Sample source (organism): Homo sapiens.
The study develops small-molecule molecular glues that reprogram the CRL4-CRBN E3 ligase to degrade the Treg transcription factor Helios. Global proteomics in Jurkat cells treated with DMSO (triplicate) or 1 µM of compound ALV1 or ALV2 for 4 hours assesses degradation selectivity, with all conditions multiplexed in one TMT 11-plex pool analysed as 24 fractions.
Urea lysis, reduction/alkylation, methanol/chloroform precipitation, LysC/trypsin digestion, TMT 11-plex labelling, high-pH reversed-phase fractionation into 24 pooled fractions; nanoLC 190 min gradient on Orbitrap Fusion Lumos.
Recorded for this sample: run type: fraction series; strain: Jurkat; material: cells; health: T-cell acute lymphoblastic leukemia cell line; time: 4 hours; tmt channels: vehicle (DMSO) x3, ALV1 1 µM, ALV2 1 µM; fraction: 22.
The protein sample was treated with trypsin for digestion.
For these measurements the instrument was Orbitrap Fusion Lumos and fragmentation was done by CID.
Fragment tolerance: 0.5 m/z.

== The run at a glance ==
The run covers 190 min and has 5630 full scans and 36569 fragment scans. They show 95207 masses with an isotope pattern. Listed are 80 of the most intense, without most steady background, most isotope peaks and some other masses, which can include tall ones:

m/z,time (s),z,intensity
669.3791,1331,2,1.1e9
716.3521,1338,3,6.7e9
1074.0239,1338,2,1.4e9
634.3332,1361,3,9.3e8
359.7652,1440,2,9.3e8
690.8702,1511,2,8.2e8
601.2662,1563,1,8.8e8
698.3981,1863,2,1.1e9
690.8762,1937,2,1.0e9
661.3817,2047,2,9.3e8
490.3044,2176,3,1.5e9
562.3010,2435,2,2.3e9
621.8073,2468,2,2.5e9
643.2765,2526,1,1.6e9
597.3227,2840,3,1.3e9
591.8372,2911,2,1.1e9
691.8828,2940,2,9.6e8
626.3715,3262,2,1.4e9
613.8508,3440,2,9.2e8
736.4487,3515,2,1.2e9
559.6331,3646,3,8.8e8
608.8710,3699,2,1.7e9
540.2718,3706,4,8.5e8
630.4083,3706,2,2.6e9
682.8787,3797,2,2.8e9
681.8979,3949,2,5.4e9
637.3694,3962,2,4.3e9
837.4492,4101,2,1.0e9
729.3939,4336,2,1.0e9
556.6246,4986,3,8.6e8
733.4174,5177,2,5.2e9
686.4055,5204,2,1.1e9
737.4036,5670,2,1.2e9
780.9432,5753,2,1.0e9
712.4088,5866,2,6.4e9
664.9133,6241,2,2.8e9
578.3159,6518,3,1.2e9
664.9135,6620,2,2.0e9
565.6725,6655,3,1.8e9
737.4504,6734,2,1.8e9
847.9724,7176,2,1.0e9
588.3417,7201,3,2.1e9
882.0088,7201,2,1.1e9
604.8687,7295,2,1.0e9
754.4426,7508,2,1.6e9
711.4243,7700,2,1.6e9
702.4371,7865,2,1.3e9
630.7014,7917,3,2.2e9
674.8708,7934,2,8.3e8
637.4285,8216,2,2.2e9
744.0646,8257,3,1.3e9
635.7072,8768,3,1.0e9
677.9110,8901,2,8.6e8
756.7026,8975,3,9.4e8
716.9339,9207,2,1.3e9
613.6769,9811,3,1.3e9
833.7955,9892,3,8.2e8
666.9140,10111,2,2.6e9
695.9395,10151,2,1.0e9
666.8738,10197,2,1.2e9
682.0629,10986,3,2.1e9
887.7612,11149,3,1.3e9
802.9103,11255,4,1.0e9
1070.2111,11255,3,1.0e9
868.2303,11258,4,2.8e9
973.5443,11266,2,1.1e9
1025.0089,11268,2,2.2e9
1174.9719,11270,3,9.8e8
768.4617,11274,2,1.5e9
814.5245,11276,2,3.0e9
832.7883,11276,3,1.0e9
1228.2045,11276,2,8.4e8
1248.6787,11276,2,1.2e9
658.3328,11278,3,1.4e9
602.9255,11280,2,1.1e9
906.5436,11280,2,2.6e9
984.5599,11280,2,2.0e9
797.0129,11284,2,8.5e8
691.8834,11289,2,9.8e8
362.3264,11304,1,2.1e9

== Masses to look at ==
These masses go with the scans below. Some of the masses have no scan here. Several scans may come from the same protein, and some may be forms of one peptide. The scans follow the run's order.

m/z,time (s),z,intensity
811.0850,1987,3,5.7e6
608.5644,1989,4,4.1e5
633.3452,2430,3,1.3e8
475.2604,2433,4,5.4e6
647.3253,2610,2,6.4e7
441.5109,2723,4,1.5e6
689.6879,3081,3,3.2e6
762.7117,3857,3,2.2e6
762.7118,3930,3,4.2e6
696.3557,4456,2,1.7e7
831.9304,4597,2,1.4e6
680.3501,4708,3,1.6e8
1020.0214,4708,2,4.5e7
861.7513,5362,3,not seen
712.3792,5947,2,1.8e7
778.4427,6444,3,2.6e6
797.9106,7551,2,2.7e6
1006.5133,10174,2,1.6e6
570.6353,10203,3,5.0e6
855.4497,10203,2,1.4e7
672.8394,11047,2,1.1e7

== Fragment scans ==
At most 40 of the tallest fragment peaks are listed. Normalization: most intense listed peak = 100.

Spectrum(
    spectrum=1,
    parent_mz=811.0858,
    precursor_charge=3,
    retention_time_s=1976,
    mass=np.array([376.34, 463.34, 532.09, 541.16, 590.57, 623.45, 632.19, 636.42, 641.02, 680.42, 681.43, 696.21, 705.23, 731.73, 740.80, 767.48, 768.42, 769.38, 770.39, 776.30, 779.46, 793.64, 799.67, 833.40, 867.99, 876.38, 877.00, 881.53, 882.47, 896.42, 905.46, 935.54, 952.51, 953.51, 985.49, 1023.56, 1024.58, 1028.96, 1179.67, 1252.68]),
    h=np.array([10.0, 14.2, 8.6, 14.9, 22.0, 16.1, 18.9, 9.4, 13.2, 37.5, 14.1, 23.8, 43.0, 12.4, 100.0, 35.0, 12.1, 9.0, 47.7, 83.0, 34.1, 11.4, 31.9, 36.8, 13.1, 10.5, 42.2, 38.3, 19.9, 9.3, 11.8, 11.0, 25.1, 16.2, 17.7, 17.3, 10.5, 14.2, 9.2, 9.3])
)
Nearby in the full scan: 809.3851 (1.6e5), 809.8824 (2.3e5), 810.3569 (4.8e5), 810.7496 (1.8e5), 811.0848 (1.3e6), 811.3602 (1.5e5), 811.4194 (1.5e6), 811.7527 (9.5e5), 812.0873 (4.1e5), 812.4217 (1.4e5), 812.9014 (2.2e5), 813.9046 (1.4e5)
Fragment ions: 376.34 y1, 463.34 y2, 623.45 y3, 680.42 y4, 767.48 y5, 881.53 y6, 1023.56 y8, 1252.68 y10, 636.42 b4, 541.16 b9++, 1179.67 b10, 590.57 b10++, 641.02 b11++, 705.23 b12++, 776.30 b14++, 833.40 b15++, 876.38 b16++, 1028.96 b19++, 740.80 y12++ or b13++, 935.54 b8-NH3 or y7-NH3, 952.51 y7 or b8, 681.43 y4 13C, 768.42 y5 13C, 882.47 y6 13C, 1024.58 y8 13C
Candidate: [+229.1629]-GHVLGN[+0.9840]GSQVTQAANSGC[+57.0215]SK[+229.1629] (85%); or [+229.1629]-GHVLGNGSQ[+0.9840]VTQAANSGC[+57.0215]SK[+229.1629] (5%)
The doubt is over which residue is modified.

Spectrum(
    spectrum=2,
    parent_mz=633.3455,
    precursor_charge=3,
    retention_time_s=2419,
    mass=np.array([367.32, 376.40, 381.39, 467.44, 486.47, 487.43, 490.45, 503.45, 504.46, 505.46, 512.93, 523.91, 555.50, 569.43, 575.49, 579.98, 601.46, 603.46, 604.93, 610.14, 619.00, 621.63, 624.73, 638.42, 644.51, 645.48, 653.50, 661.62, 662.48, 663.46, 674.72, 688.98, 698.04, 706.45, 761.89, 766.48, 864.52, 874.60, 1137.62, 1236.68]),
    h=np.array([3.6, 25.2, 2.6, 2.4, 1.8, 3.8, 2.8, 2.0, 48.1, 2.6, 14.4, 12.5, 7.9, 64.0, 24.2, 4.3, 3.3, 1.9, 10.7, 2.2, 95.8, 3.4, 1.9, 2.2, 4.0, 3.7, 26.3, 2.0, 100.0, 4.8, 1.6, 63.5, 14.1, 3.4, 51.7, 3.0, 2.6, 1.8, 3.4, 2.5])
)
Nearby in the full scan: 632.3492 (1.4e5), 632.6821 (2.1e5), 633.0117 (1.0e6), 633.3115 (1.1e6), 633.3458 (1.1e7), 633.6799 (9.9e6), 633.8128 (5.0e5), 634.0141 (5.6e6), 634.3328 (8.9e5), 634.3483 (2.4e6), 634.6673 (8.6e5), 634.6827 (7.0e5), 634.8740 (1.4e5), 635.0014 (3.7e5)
Fragment ions: 376.40 y1, 504.46 y2, 575.49 y3, 662.48 y4, 381.39 y5++, 874.60 y6, 766.48 y12++, 367.32 b1, 638.42 b4, 864.52 b6, 512.93 b7++, 1137.62 b8, 569.43 b8++, 1236.68 b9, 619.00 b9++, 698.04 b11++, 761.89 b12++, 486.47 y2-H2O, 487.43 y2-NH3, 644.51 y4-H2O, 653.50 b10-H2O++, 688.98 b11-H2O++, 505.46 y2 13C, 663.46 y4 13C
Candidate: [+229.1629]-HPSSPEC[+57.0215]LVSAQK[+229.1629] (99%)

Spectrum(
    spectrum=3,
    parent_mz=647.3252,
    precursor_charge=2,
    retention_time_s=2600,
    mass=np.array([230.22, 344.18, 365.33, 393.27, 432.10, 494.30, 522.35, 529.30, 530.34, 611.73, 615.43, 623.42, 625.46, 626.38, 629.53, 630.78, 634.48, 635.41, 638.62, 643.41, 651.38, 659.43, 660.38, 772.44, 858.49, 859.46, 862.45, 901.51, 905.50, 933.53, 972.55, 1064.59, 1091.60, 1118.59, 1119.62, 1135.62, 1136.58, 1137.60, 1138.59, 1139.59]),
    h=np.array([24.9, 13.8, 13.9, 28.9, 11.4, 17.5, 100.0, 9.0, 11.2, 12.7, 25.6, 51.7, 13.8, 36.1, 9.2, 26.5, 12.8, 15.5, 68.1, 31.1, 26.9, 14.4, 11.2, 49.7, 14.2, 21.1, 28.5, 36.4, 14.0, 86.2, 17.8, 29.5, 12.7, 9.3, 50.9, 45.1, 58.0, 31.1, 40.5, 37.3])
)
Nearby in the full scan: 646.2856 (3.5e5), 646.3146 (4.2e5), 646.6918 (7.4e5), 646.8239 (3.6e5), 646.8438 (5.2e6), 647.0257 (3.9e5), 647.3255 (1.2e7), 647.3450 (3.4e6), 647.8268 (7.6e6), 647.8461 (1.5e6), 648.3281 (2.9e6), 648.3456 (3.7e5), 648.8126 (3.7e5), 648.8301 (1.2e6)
Fragment ions: 643.41 y5, 772.44 y6, 901.51 y7, 393.27 b1, 522.35 b2, 651.38 b3, 862.45 b5, 933.53 b6, 1119.62 b7, 344.18 y2-NH3, 529.30 y4-NH3, 626.38 y5-NH3, 365.33 a1, 494.30 a2, 623.42 a3, 905.50 a6, 1091.60 a7, 638.62 parent-H2O++
Candidate: [+229.1629]-YEEPNAWR (99%)

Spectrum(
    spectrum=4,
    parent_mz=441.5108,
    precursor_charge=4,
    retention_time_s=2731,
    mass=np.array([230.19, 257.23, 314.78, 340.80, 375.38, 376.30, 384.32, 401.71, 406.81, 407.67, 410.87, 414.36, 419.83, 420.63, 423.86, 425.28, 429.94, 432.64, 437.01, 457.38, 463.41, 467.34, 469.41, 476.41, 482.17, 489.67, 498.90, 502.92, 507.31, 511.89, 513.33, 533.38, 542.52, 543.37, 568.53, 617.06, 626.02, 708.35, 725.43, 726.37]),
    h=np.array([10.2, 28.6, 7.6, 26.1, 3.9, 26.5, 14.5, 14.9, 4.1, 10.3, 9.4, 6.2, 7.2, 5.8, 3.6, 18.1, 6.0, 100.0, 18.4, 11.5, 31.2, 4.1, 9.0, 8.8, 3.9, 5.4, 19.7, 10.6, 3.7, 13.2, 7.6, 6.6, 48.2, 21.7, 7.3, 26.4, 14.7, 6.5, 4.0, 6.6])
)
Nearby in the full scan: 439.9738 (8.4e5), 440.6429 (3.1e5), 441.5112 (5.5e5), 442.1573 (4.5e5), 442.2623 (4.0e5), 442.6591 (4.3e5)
Fragment ions: 376.30 y1, 513.33 y2, 257.23 y2++, 314.78 y3++, 406.81 y5++, 463.41 y6++, 498.90 y7++, 542.52 y8++, 407.67 y9+++, 414.36 b2, 340.80 b4++, 384.32 b5++, 419.83 b6++, 476.41 b7++, 511.89 b8++, 568.53 b9++, 626.02 b10++, 410.87 b6-H2O++, 502.92 b8-H2O++, 617.06 b10-H2O++
Candidate: [+229.1629]-ALEHSALAIN[+0.9840]HK[+229.1629] (98%)

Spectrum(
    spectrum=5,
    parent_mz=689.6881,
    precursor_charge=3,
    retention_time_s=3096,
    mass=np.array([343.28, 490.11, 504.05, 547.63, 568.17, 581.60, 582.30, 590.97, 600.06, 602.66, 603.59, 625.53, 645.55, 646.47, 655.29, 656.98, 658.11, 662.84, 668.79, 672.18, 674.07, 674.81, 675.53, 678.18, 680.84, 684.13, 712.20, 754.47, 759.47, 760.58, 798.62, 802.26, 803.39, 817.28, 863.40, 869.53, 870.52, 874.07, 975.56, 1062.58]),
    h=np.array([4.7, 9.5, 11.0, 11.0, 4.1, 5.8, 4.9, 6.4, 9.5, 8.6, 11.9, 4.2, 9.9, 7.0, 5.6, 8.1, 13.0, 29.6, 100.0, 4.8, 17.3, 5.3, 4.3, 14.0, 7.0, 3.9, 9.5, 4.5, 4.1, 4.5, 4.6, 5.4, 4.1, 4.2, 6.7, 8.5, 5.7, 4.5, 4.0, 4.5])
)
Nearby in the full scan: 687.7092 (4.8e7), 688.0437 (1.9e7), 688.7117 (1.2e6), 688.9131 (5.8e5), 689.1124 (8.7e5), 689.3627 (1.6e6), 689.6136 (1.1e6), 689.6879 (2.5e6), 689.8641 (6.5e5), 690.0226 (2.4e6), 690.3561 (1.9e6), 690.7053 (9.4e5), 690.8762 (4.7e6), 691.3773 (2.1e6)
Fragment ions: 645.55 y5, 759.47 y6, 600.06 y10++, 343.28 b1, 625.53 b4, 754.47 b5, 869.53 b6, 504.05 b7++, 547.63 b8++, 712.20 b11++, 760.58 b12++
Candidate: [+229.1629]-LPGQEDHSSQNPLIM[+15.9949]R (99%)

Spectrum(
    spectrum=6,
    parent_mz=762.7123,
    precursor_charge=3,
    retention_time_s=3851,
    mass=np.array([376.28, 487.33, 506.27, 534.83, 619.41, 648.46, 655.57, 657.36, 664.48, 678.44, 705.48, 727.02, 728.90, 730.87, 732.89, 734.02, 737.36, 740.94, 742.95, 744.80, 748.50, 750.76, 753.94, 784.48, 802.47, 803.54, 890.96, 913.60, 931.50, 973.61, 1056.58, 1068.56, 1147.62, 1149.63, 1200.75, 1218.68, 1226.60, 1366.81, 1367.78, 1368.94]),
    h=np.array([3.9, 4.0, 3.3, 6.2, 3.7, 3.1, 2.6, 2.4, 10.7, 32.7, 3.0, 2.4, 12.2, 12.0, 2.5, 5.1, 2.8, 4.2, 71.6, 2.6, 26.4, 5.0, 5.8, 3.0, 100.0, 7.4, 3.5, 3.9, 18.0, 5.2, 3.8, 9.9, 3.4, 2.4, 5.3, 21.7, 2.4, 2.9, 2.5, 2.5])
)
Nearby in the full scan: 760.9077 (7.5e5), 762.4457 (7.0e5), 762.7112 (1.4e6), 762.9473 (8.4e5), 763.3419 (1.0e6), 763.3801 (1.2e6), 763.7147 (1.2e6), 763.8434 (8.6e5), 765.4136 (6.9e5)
Fragment ions: 705.48 y7, 802.47 y8, 931.50 y9, 1068.56 y10, 534.83 y10++, 1226.60 y12, 657.36 y13++, 890.96 y17++, 506.27 b2, 619.41 b3, 748.50 b4, 973.61 b6, 1147.62 b8, 1218.68 b9, 678.44 b10++, 742.95 b11++, 1056.58 b18++, 784.48 y8-H2O, 1200.75 b9-H2O, 734.02 b11-H2O++, 803.54 y8 13C
Candidate: [+229.1629]-FEIEPQSSAHEPGGSLSER (99%)

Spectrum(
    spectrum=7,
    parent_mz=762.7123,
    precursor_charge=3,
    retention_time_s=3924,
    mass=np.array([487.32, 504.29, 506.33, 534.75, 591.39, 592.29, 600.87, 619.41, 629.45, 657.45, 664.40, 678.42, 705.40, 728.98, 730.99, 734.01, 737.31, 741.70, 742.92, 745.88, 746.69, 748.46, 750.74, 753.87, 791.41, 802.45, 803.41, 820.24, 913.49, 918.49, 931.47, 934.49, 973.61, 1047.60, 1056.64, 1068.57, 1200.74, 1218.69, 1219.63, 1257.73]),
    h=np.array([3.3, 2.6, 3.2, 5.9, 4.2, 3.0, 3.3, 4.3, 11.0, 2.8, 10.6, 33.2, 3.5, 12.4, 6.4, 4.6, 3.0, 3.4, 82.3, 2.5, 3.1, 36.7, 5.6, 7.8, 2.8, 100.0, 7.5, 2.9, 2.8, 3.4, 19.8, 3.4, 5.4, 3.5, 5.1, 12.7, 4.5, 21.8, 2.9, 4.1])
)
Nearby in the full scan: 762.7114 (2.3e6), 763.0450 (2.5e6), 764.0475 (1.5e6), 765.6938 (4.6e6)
The same precursor as scan 6. The peaks in common include scan 6's b11++, b18++, y7, y8, y9, y10, y10++ and y13++.
Fragment ions: 504.29 y4, 705.40 y7, 802.45 y8, 931.47 y9, 1068.57 y10, 534.75 y10++, 657.45 y13++, 506.33 b2, 619.41 b3, 748.46 b4, 973.61 b6, 1218.69 b9, 678.42 b10++, 742.92 b11++, 791.41 b12++, 1056.64 b18++, 913.49 y9-H2O, 1200.74 b9-H2O, 600.87 b9-H2O++, 1047.60 b18-H2O++, 803.41 y8 13C, 1219.63 b9 13C
Candidate: [+229.1629]-FEIEPQSSAHEPGGSLSER (99%)

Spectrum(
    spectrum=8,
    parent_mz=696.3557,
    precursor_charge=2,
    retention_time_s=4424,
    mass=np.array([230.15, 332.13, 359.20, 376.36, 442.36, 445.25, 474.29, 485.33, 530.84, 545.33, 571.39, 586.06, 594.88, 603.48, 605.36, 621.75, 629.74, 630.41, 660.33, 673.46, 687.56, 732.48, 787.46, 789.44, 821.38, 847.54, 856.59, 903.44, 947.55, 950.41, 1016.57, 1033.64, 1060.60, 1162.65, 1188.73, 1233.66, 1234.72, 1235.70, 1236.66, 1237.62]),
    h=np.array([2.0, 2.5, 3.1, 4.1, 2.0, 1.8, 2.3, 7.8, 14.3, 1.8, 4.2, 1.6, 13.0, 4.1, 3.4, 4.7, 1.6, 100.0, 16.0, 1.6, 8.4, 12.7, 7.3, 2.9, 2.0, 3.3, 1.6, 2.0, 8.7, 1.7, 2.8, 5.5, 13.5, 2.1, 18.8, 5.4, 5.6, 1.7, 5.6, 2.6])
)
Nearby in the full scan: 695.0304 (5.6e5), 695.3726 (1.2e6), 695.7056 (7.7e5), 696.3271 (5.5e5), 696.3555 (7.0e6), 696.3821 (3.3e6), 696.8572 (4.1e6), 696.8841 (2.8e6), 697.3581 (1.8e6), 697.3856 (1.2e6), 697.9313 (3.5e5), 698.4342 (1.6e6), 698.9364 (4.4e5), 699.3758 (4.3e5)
Fragment ions: 332.13 y3, 445.25 y4, 605.36 y5, 821.38 y7, 442.36 b2, 571.39 b3, 787.46 b5, 947.55 b6, 1060.60 b7, 1188.73 b8, 630.41 a4, 687.56 parent-H2O++
Candidate: [+229.1629]-LVESEC[+57.0215]LQAN (99%)

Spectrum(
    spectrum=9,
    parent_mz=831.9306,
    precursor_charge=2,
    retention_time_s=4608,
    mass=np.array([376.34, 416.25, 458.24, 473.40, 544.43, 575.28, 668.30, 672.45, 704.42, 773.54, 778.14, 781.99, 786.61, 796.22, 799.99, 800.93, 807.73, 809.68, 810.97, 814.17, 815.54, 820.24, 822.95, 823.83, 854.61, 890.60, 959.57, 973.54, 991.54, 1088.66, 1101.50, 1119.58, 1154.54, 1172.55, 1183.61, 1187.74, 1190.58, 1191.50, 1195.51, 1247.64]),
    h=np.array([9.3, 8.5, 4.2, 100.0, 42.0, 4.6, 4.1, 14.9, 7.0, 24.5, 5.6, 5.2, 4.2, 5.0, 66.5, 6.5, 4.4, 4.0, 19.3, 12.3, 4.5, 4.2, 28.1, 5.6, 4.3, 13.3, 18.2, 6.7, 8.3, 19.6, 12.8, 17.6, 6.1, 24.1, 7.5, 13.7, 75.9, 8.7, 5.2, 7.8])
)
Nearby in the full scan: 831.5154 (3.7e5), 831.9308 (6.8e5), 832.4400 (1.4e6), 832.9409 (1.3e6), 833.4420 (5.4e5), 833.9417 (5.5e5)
Fragment ions: 376.34 y1, 473.40 y2, 544.43 y3, 672.45 y4, 773.54 y5, 959.57 y6, 1088.66 y7, 1187.74 y8, 575.28 b6, 704.42 b7, 890.60 b8, 991.54 b9, 1119.58 b10, 1190.58 b11, 458.24 b5-H2O, 973.54 b9-H2O, 1101.50 b10-H2O, 1172.55 b11-H2O, 822.95 parent-H2O++, 1191.50 b11 13C
Candidate: DSSSVVEWTQAPK[+229.1629] (99%)

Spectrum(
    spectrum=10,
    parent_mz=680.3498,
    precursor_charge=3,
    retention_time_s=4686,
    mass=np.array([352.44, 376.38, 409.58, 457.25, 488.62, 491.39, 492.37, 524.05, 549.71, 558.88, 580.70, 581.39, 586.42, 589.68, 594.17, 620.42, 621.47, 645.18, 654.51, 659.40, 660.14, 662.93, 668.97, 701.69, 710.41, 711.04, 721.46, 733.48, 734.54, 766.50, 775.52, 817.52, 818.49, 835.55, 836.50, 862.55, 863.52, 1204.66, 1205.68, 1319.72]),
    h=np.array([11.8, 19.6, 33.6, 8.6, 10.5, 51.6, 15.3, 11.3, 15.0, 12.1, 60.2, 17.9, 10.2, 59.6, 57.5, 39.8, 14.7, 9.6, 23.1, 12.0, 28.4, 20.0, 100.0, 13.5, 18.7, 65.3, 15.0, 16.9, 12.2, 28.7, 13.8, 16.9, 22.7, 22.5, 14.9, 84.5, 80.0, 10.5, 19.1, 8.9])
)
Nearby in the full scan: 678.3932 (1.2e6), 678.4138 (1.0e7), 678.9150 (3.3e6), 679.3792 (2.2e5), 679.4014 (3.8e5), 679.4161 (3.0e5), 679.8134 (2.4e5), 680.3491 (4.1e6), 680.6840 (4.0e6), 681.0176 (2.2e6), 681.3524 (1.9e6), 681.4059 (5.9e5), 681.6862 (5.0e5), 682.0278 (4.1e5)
Fragment ions: 376.38 y1, 491.39 y2, 620.42 y3, 721.46 y4, 835.55 y5, 589.68 y9++, 586.42 b3, 733.48 b4, 862.55 b5, 524.05 b7++, 1204.66 b9, 660.14 b10++, 710.41 b11++, 817.52 y5-H2O, 818.49 y5-NH3, 594.17 b9-H2O++, 701.69 b11-H2O++, 492.37 y2 13C, 621.47 y3 13C, 836.50 y5 13C
Candidate: [+229.1629]-QDLFEPSSANTEDK[+229.1629] (99%)

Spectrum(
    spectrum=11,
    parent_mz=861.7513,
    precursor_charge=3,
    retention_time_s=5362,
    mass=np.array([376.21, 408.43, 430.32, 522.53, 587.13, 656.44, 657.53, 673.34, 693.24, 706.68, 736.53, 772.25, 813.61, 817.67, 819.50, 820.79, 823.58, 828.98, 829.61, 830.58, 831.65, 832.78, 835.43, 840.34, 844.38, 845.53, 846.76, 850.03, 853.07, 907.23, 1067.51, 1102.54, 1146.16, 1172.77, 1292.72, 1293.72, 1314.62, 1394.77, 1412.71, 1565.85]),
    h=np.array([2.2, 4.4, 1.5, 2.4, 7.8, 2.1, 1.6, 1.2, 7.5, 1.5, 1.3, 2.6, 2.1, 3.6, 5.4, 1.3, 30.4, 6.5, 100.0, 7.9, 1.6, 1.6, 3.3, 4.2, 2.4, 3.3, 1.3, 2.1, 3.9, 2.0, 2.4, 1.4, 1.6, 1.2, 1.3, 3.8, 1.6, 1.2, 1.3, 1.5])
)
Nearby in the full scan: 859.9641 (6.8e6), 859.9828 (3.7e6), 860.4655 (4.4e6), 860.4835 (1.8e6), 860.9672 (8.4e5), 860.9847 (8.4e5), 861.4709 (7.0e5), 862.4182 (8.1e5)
Fragment ions: 840.34 y6, 835.43 y14++, 408.43 b3++, 522.53 b5++, 587.13 b6++, 693.24 b8++, 772.25 b10++, 828.98 b11++, 656.44 y5-NH3, 907.23 b13-H3PO4++
Candidate: [+229.1629]-K[+229.1629]LDVEEPDSANSS[+79.9663]FYSTR (80%); or [+229.1629]-K[+229.1629]LDVEEPDSANS[+79.9663]SFYSTR (10%)
The doubt is over which residue is modified.

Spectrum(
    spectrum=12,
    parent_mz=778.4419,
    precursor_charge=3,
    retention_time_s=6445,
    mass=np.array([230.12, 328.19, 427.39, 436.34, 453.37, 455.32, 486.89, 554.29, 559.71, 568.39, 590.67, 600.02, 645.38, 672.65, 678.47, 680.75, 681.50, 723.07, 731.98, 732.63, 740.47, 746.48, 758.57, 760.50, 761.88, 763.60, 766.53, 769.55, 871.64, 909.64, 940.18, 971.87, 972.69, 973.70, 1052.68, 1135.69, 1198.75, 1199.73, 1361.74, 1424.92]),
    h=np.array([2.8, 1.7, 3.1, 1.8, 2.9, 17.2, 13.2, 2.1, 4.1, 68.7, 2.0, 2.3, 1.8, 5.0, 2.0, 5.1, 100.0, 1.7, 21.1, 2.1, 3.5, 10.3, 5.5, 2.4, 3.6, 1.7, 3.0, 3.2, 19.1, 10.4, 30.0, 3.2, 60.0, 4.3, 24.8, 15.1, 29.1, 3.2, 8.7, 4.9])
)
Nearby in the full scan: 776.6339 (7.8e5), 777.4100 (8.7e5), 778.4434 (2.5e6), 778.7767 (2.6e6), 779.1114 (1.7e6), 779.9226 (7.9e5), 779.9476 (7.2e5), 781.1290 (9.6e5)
Fragment ions: 230.12 y2, 455.32 y4, 909.64 y6, 1135.69 y8, 568.39 y8++, 1361.74 y10, 681.50 y10++, 731.98 y11++, 758.57 b5, 871.64 b6, 972.69 b7, 486.89 b7++, 1198.75 b9, 600.02 b9++, 1424.92 b11, 940.18 b13++, 1052.68 b15++, 672.65 y10-H2O++, 740.47 b5-H2O, 973.70 b7 13C, 1199.73 b9 13C
Candidate: [+229.1629]-LVNTTITPEPEPK[+229.1629]PQPN (90%)

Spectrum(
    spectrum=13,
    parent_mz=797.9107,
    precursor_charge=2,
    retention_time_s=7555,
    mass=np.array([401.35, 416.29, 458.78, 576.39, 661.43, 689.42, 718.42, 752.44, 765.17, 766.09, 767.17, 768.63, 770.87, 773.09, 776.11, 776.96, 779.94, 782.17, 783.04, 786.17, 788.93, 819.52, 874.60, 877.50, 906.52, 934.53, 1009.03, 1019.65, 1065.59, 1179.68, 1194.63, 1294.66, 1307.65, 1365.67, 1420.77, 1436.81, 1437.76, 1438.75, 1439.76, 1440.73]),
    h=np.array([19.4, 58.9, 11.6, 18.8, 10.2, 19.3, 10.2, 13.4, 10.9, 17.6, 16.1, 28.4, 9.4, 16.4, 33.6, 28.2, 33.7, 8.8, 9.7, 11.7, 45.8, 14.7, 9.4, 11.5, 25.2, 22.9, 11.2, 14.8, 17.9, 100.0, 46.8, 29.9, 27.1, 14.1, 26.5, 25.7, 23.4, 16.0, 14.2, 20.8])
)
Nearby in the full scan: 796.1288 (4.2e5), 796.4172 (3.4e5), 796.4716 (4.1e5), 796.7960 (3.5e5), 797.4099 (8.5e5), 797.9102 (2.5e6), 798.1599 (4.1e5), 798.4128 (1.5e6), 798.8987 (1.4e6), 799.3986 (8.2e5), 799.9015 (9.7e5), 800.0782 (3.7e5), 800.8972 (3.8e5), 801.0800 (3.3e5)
Fragment ions: 401.35 y3, 661.43 y5, 718.42 y6, 819.52 y7, 906.52 y8, 1019.65 y9, 1179.68 y10, 1294.66 y11, 416.29 b2, 576.39 b3, 689.42 b4, 877.50 b6, 934.53 b7, 1065.59 b8, 1194.63 b9, 1307.65 b10, 1420.77 b11, 788.93 parent-H2O++
Candidate: [+229.1629]-ADC[+57.0215]LSTGMELLR (99%)

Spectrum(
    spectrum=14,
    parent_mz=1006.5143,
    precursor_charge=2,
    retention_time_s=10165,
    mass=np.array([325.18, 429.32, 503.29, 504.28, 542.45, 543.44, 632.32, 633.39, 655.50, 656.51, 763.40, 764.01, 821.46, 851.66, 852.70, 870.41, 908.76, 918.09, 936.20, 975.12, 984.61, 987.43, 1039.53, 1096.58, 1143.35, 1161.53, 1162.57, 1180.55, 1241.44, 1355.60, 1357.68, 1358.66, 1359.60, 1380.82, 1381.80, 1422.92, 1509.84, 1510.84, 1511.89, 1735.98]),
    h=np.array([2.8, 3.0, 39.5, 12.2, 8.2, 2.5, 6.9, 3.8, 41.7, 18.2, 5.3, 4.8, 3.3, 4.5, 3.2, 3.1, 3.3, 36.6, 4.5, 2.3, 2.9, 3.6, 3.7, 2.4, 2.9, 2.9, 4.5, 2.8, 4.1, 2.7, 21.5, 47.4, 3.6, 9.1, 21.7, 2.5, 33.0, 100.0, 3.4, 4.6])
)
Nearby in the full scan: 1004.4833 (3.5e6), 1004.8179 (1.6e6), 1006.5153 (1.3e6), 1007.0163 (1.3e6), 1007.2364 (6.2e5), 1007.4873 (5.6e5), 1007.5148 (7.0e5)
Fragment ions: 503.29 y4, 632.32 y5, 1161.53 y10, 1357.68 y12, 429.32 b2, 542.45 b3, 655.50 b4, 851.66 b6, 1380.82 b11, 1509.84 b12, 504.28 y4 13C, 543.44 b3 13C, 656.51 b4 13C
Candidate: [+229.1629]-QALIPVDEDGLEPQVC[+57.0215] (90%)

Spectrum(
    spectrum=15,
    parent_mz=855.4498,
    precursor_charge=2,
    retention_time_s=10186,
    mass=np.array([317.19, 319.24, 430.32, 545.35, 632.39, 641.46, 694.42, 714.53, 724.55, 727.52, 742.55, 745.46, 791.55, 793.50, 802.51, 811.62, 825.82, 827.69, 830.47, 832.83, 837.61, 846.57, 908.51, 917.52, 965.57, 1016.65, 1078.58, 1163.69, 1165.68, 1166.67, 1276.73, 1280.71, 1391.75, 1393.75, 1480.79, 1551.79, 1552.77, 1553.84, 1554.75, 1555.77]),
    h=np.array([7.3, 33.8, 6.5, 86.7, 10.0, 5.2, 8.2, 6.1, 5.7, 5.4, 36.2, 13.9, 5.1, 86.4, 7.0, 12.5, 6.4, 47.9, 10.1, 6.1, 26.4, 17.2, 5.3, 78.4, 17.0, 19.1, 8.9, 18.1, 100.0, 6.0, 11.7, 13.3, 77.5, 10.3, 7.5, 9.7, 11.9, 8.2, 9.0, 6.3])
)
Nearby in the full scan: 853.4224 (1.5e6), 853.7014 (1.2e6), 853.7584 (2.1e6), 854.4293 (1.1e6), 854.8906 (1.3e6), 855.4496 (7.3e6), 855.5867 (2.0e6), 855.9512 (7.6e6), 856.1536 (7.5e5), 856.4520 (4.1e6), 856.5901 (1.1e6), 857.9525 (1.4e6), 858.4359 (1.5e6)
Fragment ions: 319.24 y3, 694.42 y6, 793.50 y7, 908.51 y8, 965.57 y9, 1078.58 y10, 1165.68 y11, 1280.71 y12, 1393.75 y13, 317.19 b1, 430.32 b2, 545.35 b3, 632.39 b4, 745.46 b5, 802.51 b6, 917.52 b7, 1016.65 b8, 1163.69 b9, 1276.73 b10, 1391.75 b11, 727.52 b5-H2O, 846.57 parent-H2O++, 1166.67 y11 13C
Candidate: [+229.1629]-SLDSLGDVFLDSGR (99%)

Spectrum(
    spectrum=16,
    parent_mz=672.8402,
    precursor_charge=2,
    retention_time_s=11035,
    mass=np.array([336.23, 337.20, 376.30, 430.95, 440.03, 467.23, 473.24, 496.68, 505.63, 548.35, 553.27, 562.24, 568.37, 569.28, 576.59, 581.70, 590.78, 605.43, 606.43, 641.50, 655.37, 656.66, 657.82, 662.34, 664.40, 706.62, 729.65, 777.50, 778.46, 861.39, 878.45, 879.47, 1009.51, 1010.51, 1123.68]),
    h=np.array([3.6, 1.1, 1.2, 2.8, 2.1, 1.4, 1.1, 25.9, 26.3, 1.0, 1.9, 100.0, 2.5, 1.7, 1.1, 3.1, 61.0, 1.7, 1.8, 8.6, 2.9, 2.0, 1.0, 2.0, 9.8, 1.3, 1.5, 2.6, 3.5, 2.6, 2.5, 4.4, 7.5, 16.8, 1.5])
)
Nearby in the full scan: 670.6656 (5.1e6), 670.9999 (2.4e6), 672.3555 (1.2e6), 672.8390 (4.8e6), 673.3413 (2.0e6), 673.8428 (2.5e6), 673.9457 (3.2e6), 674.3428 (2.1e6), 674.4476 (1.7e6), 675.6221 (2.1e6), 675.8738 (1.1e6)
Fragment ions: 336.23 y3, 568.37 y5, 777.50 b5, 878.45 b6, 1009.51 b7
Candidate: [+229.1629]-DPYTATMIGF (85%); or none of these (15%)

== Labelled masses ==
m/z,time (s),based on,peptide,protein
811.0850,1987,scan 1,[+229.1629]-GHVLGN[+0.9840]GSQVTQAANSGC[+57.0215]SK[+229.1629] (site uncertain),LUZP1
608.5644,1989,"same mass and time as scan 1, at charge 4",[+229.1629]-GHVLGN[+0.9840]GSQVTQAANSGC[+57.0215]SK[+229.1629] (site uncertain),LUZP1
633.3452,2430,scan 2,[+229.1629]-HPSSPEC[+57.0215]LVSAQK[+229.1629],NUMA1
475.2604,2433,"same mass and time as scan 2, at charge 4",[+229.1629]-HPSSPEC[+57.0215]LVSAQK[+229.1629],NUMA1
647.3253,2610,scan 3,[+229.1629]-YEEPNAWR,DHX8
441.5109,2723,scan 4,[+229.1629]-ALEHSALAIN[+0.9840]HK[+229.1629],CTPS1 (or a close relative)
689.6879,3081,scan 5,[+229.1629]-LPGQEDHSSQNPLIM[+15.9949]R,TCF20
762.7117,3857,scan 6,[+229.1629]-FEIEPQSSAHEPGGSLSER,TCF20
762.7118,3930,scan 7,[+229.1629]-FEIEPQSSAHEPGGSLSER,TCF20
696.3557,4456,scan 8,[+229.1629]-LVESEC[+57.0215]LQAN,TXNDC17
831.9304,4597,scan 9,DSSSVVEWTQAPK[+229.1629],TBC1D15
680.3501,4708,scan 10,[+229.1629]-QDLFEPSSANTEDK[+229.1629],PPP6R3
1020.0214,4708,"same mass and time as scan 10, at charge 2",[+229.1629]-QDLFEPSSANTEDK[+229.1629],PPP6R3
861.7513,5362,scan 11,[+229.1629]-K[+229.1629]LDVEEPDSANSS[+79.9663]FYSTR (site uncertain),NUMA1
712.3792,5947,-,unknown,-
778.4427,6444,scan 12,[+229.1629]-LVNTTITPEPEPK[+229.1629]PQPN,LUZP1
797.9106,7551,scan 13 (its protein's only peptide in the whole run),[+229.1629]-ADC[+57.0215]LSTGMELLR,CUL9 (rests on one peptide)
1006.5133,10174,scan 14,[+229.1629]-QALIPVDEDGLEPQVC[+57.0215],CTPS1
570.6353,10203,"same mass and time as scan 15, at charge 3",[+229.1629]-SLDSLGDVFLDSGR,NUMA1
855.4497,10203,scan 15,[+229.1629]-SLDSLGDVFLDSGR,NUMA1
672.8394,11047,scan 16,[+229.1629]-DPYTATMIGF,TBC1D15

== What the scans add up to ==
- Scans 1 and 12: 2 peptides of Leucine zipper protein 1 (LUZP1, Q86V48). These scans cover residues 543-562 and 673-689 of its 1076 residues.
- Scans 2, 11 and 15: 3 peptides of Nuclear mitotic apparatus protein 1 (NUMA1, Q14980). These scans cover residues 74-86, 1789-1802 and 1822-1839 of its 2115 residues.
- Scans 4 and 14: 2 peptides of CTP synthase 1 (CTPS1, P17812). These scans cover residues 128-143 and 320-331 of its 591 residues. 1 of the peptides could also come from a close relative.
- Scans 5, 6 and 7: 2 peptides of Transcription factor 20 (TCF20, Q9UGU0). These scans cover residues 845-863 and 1239-1254 of its 1960 residues.
- Scans 9 and 16: 2 peptides of TBC1 domain family member 15 (TBC1D15, Q8TC07). These scans cover residues 69-81 and 241-250 of its 691 residues.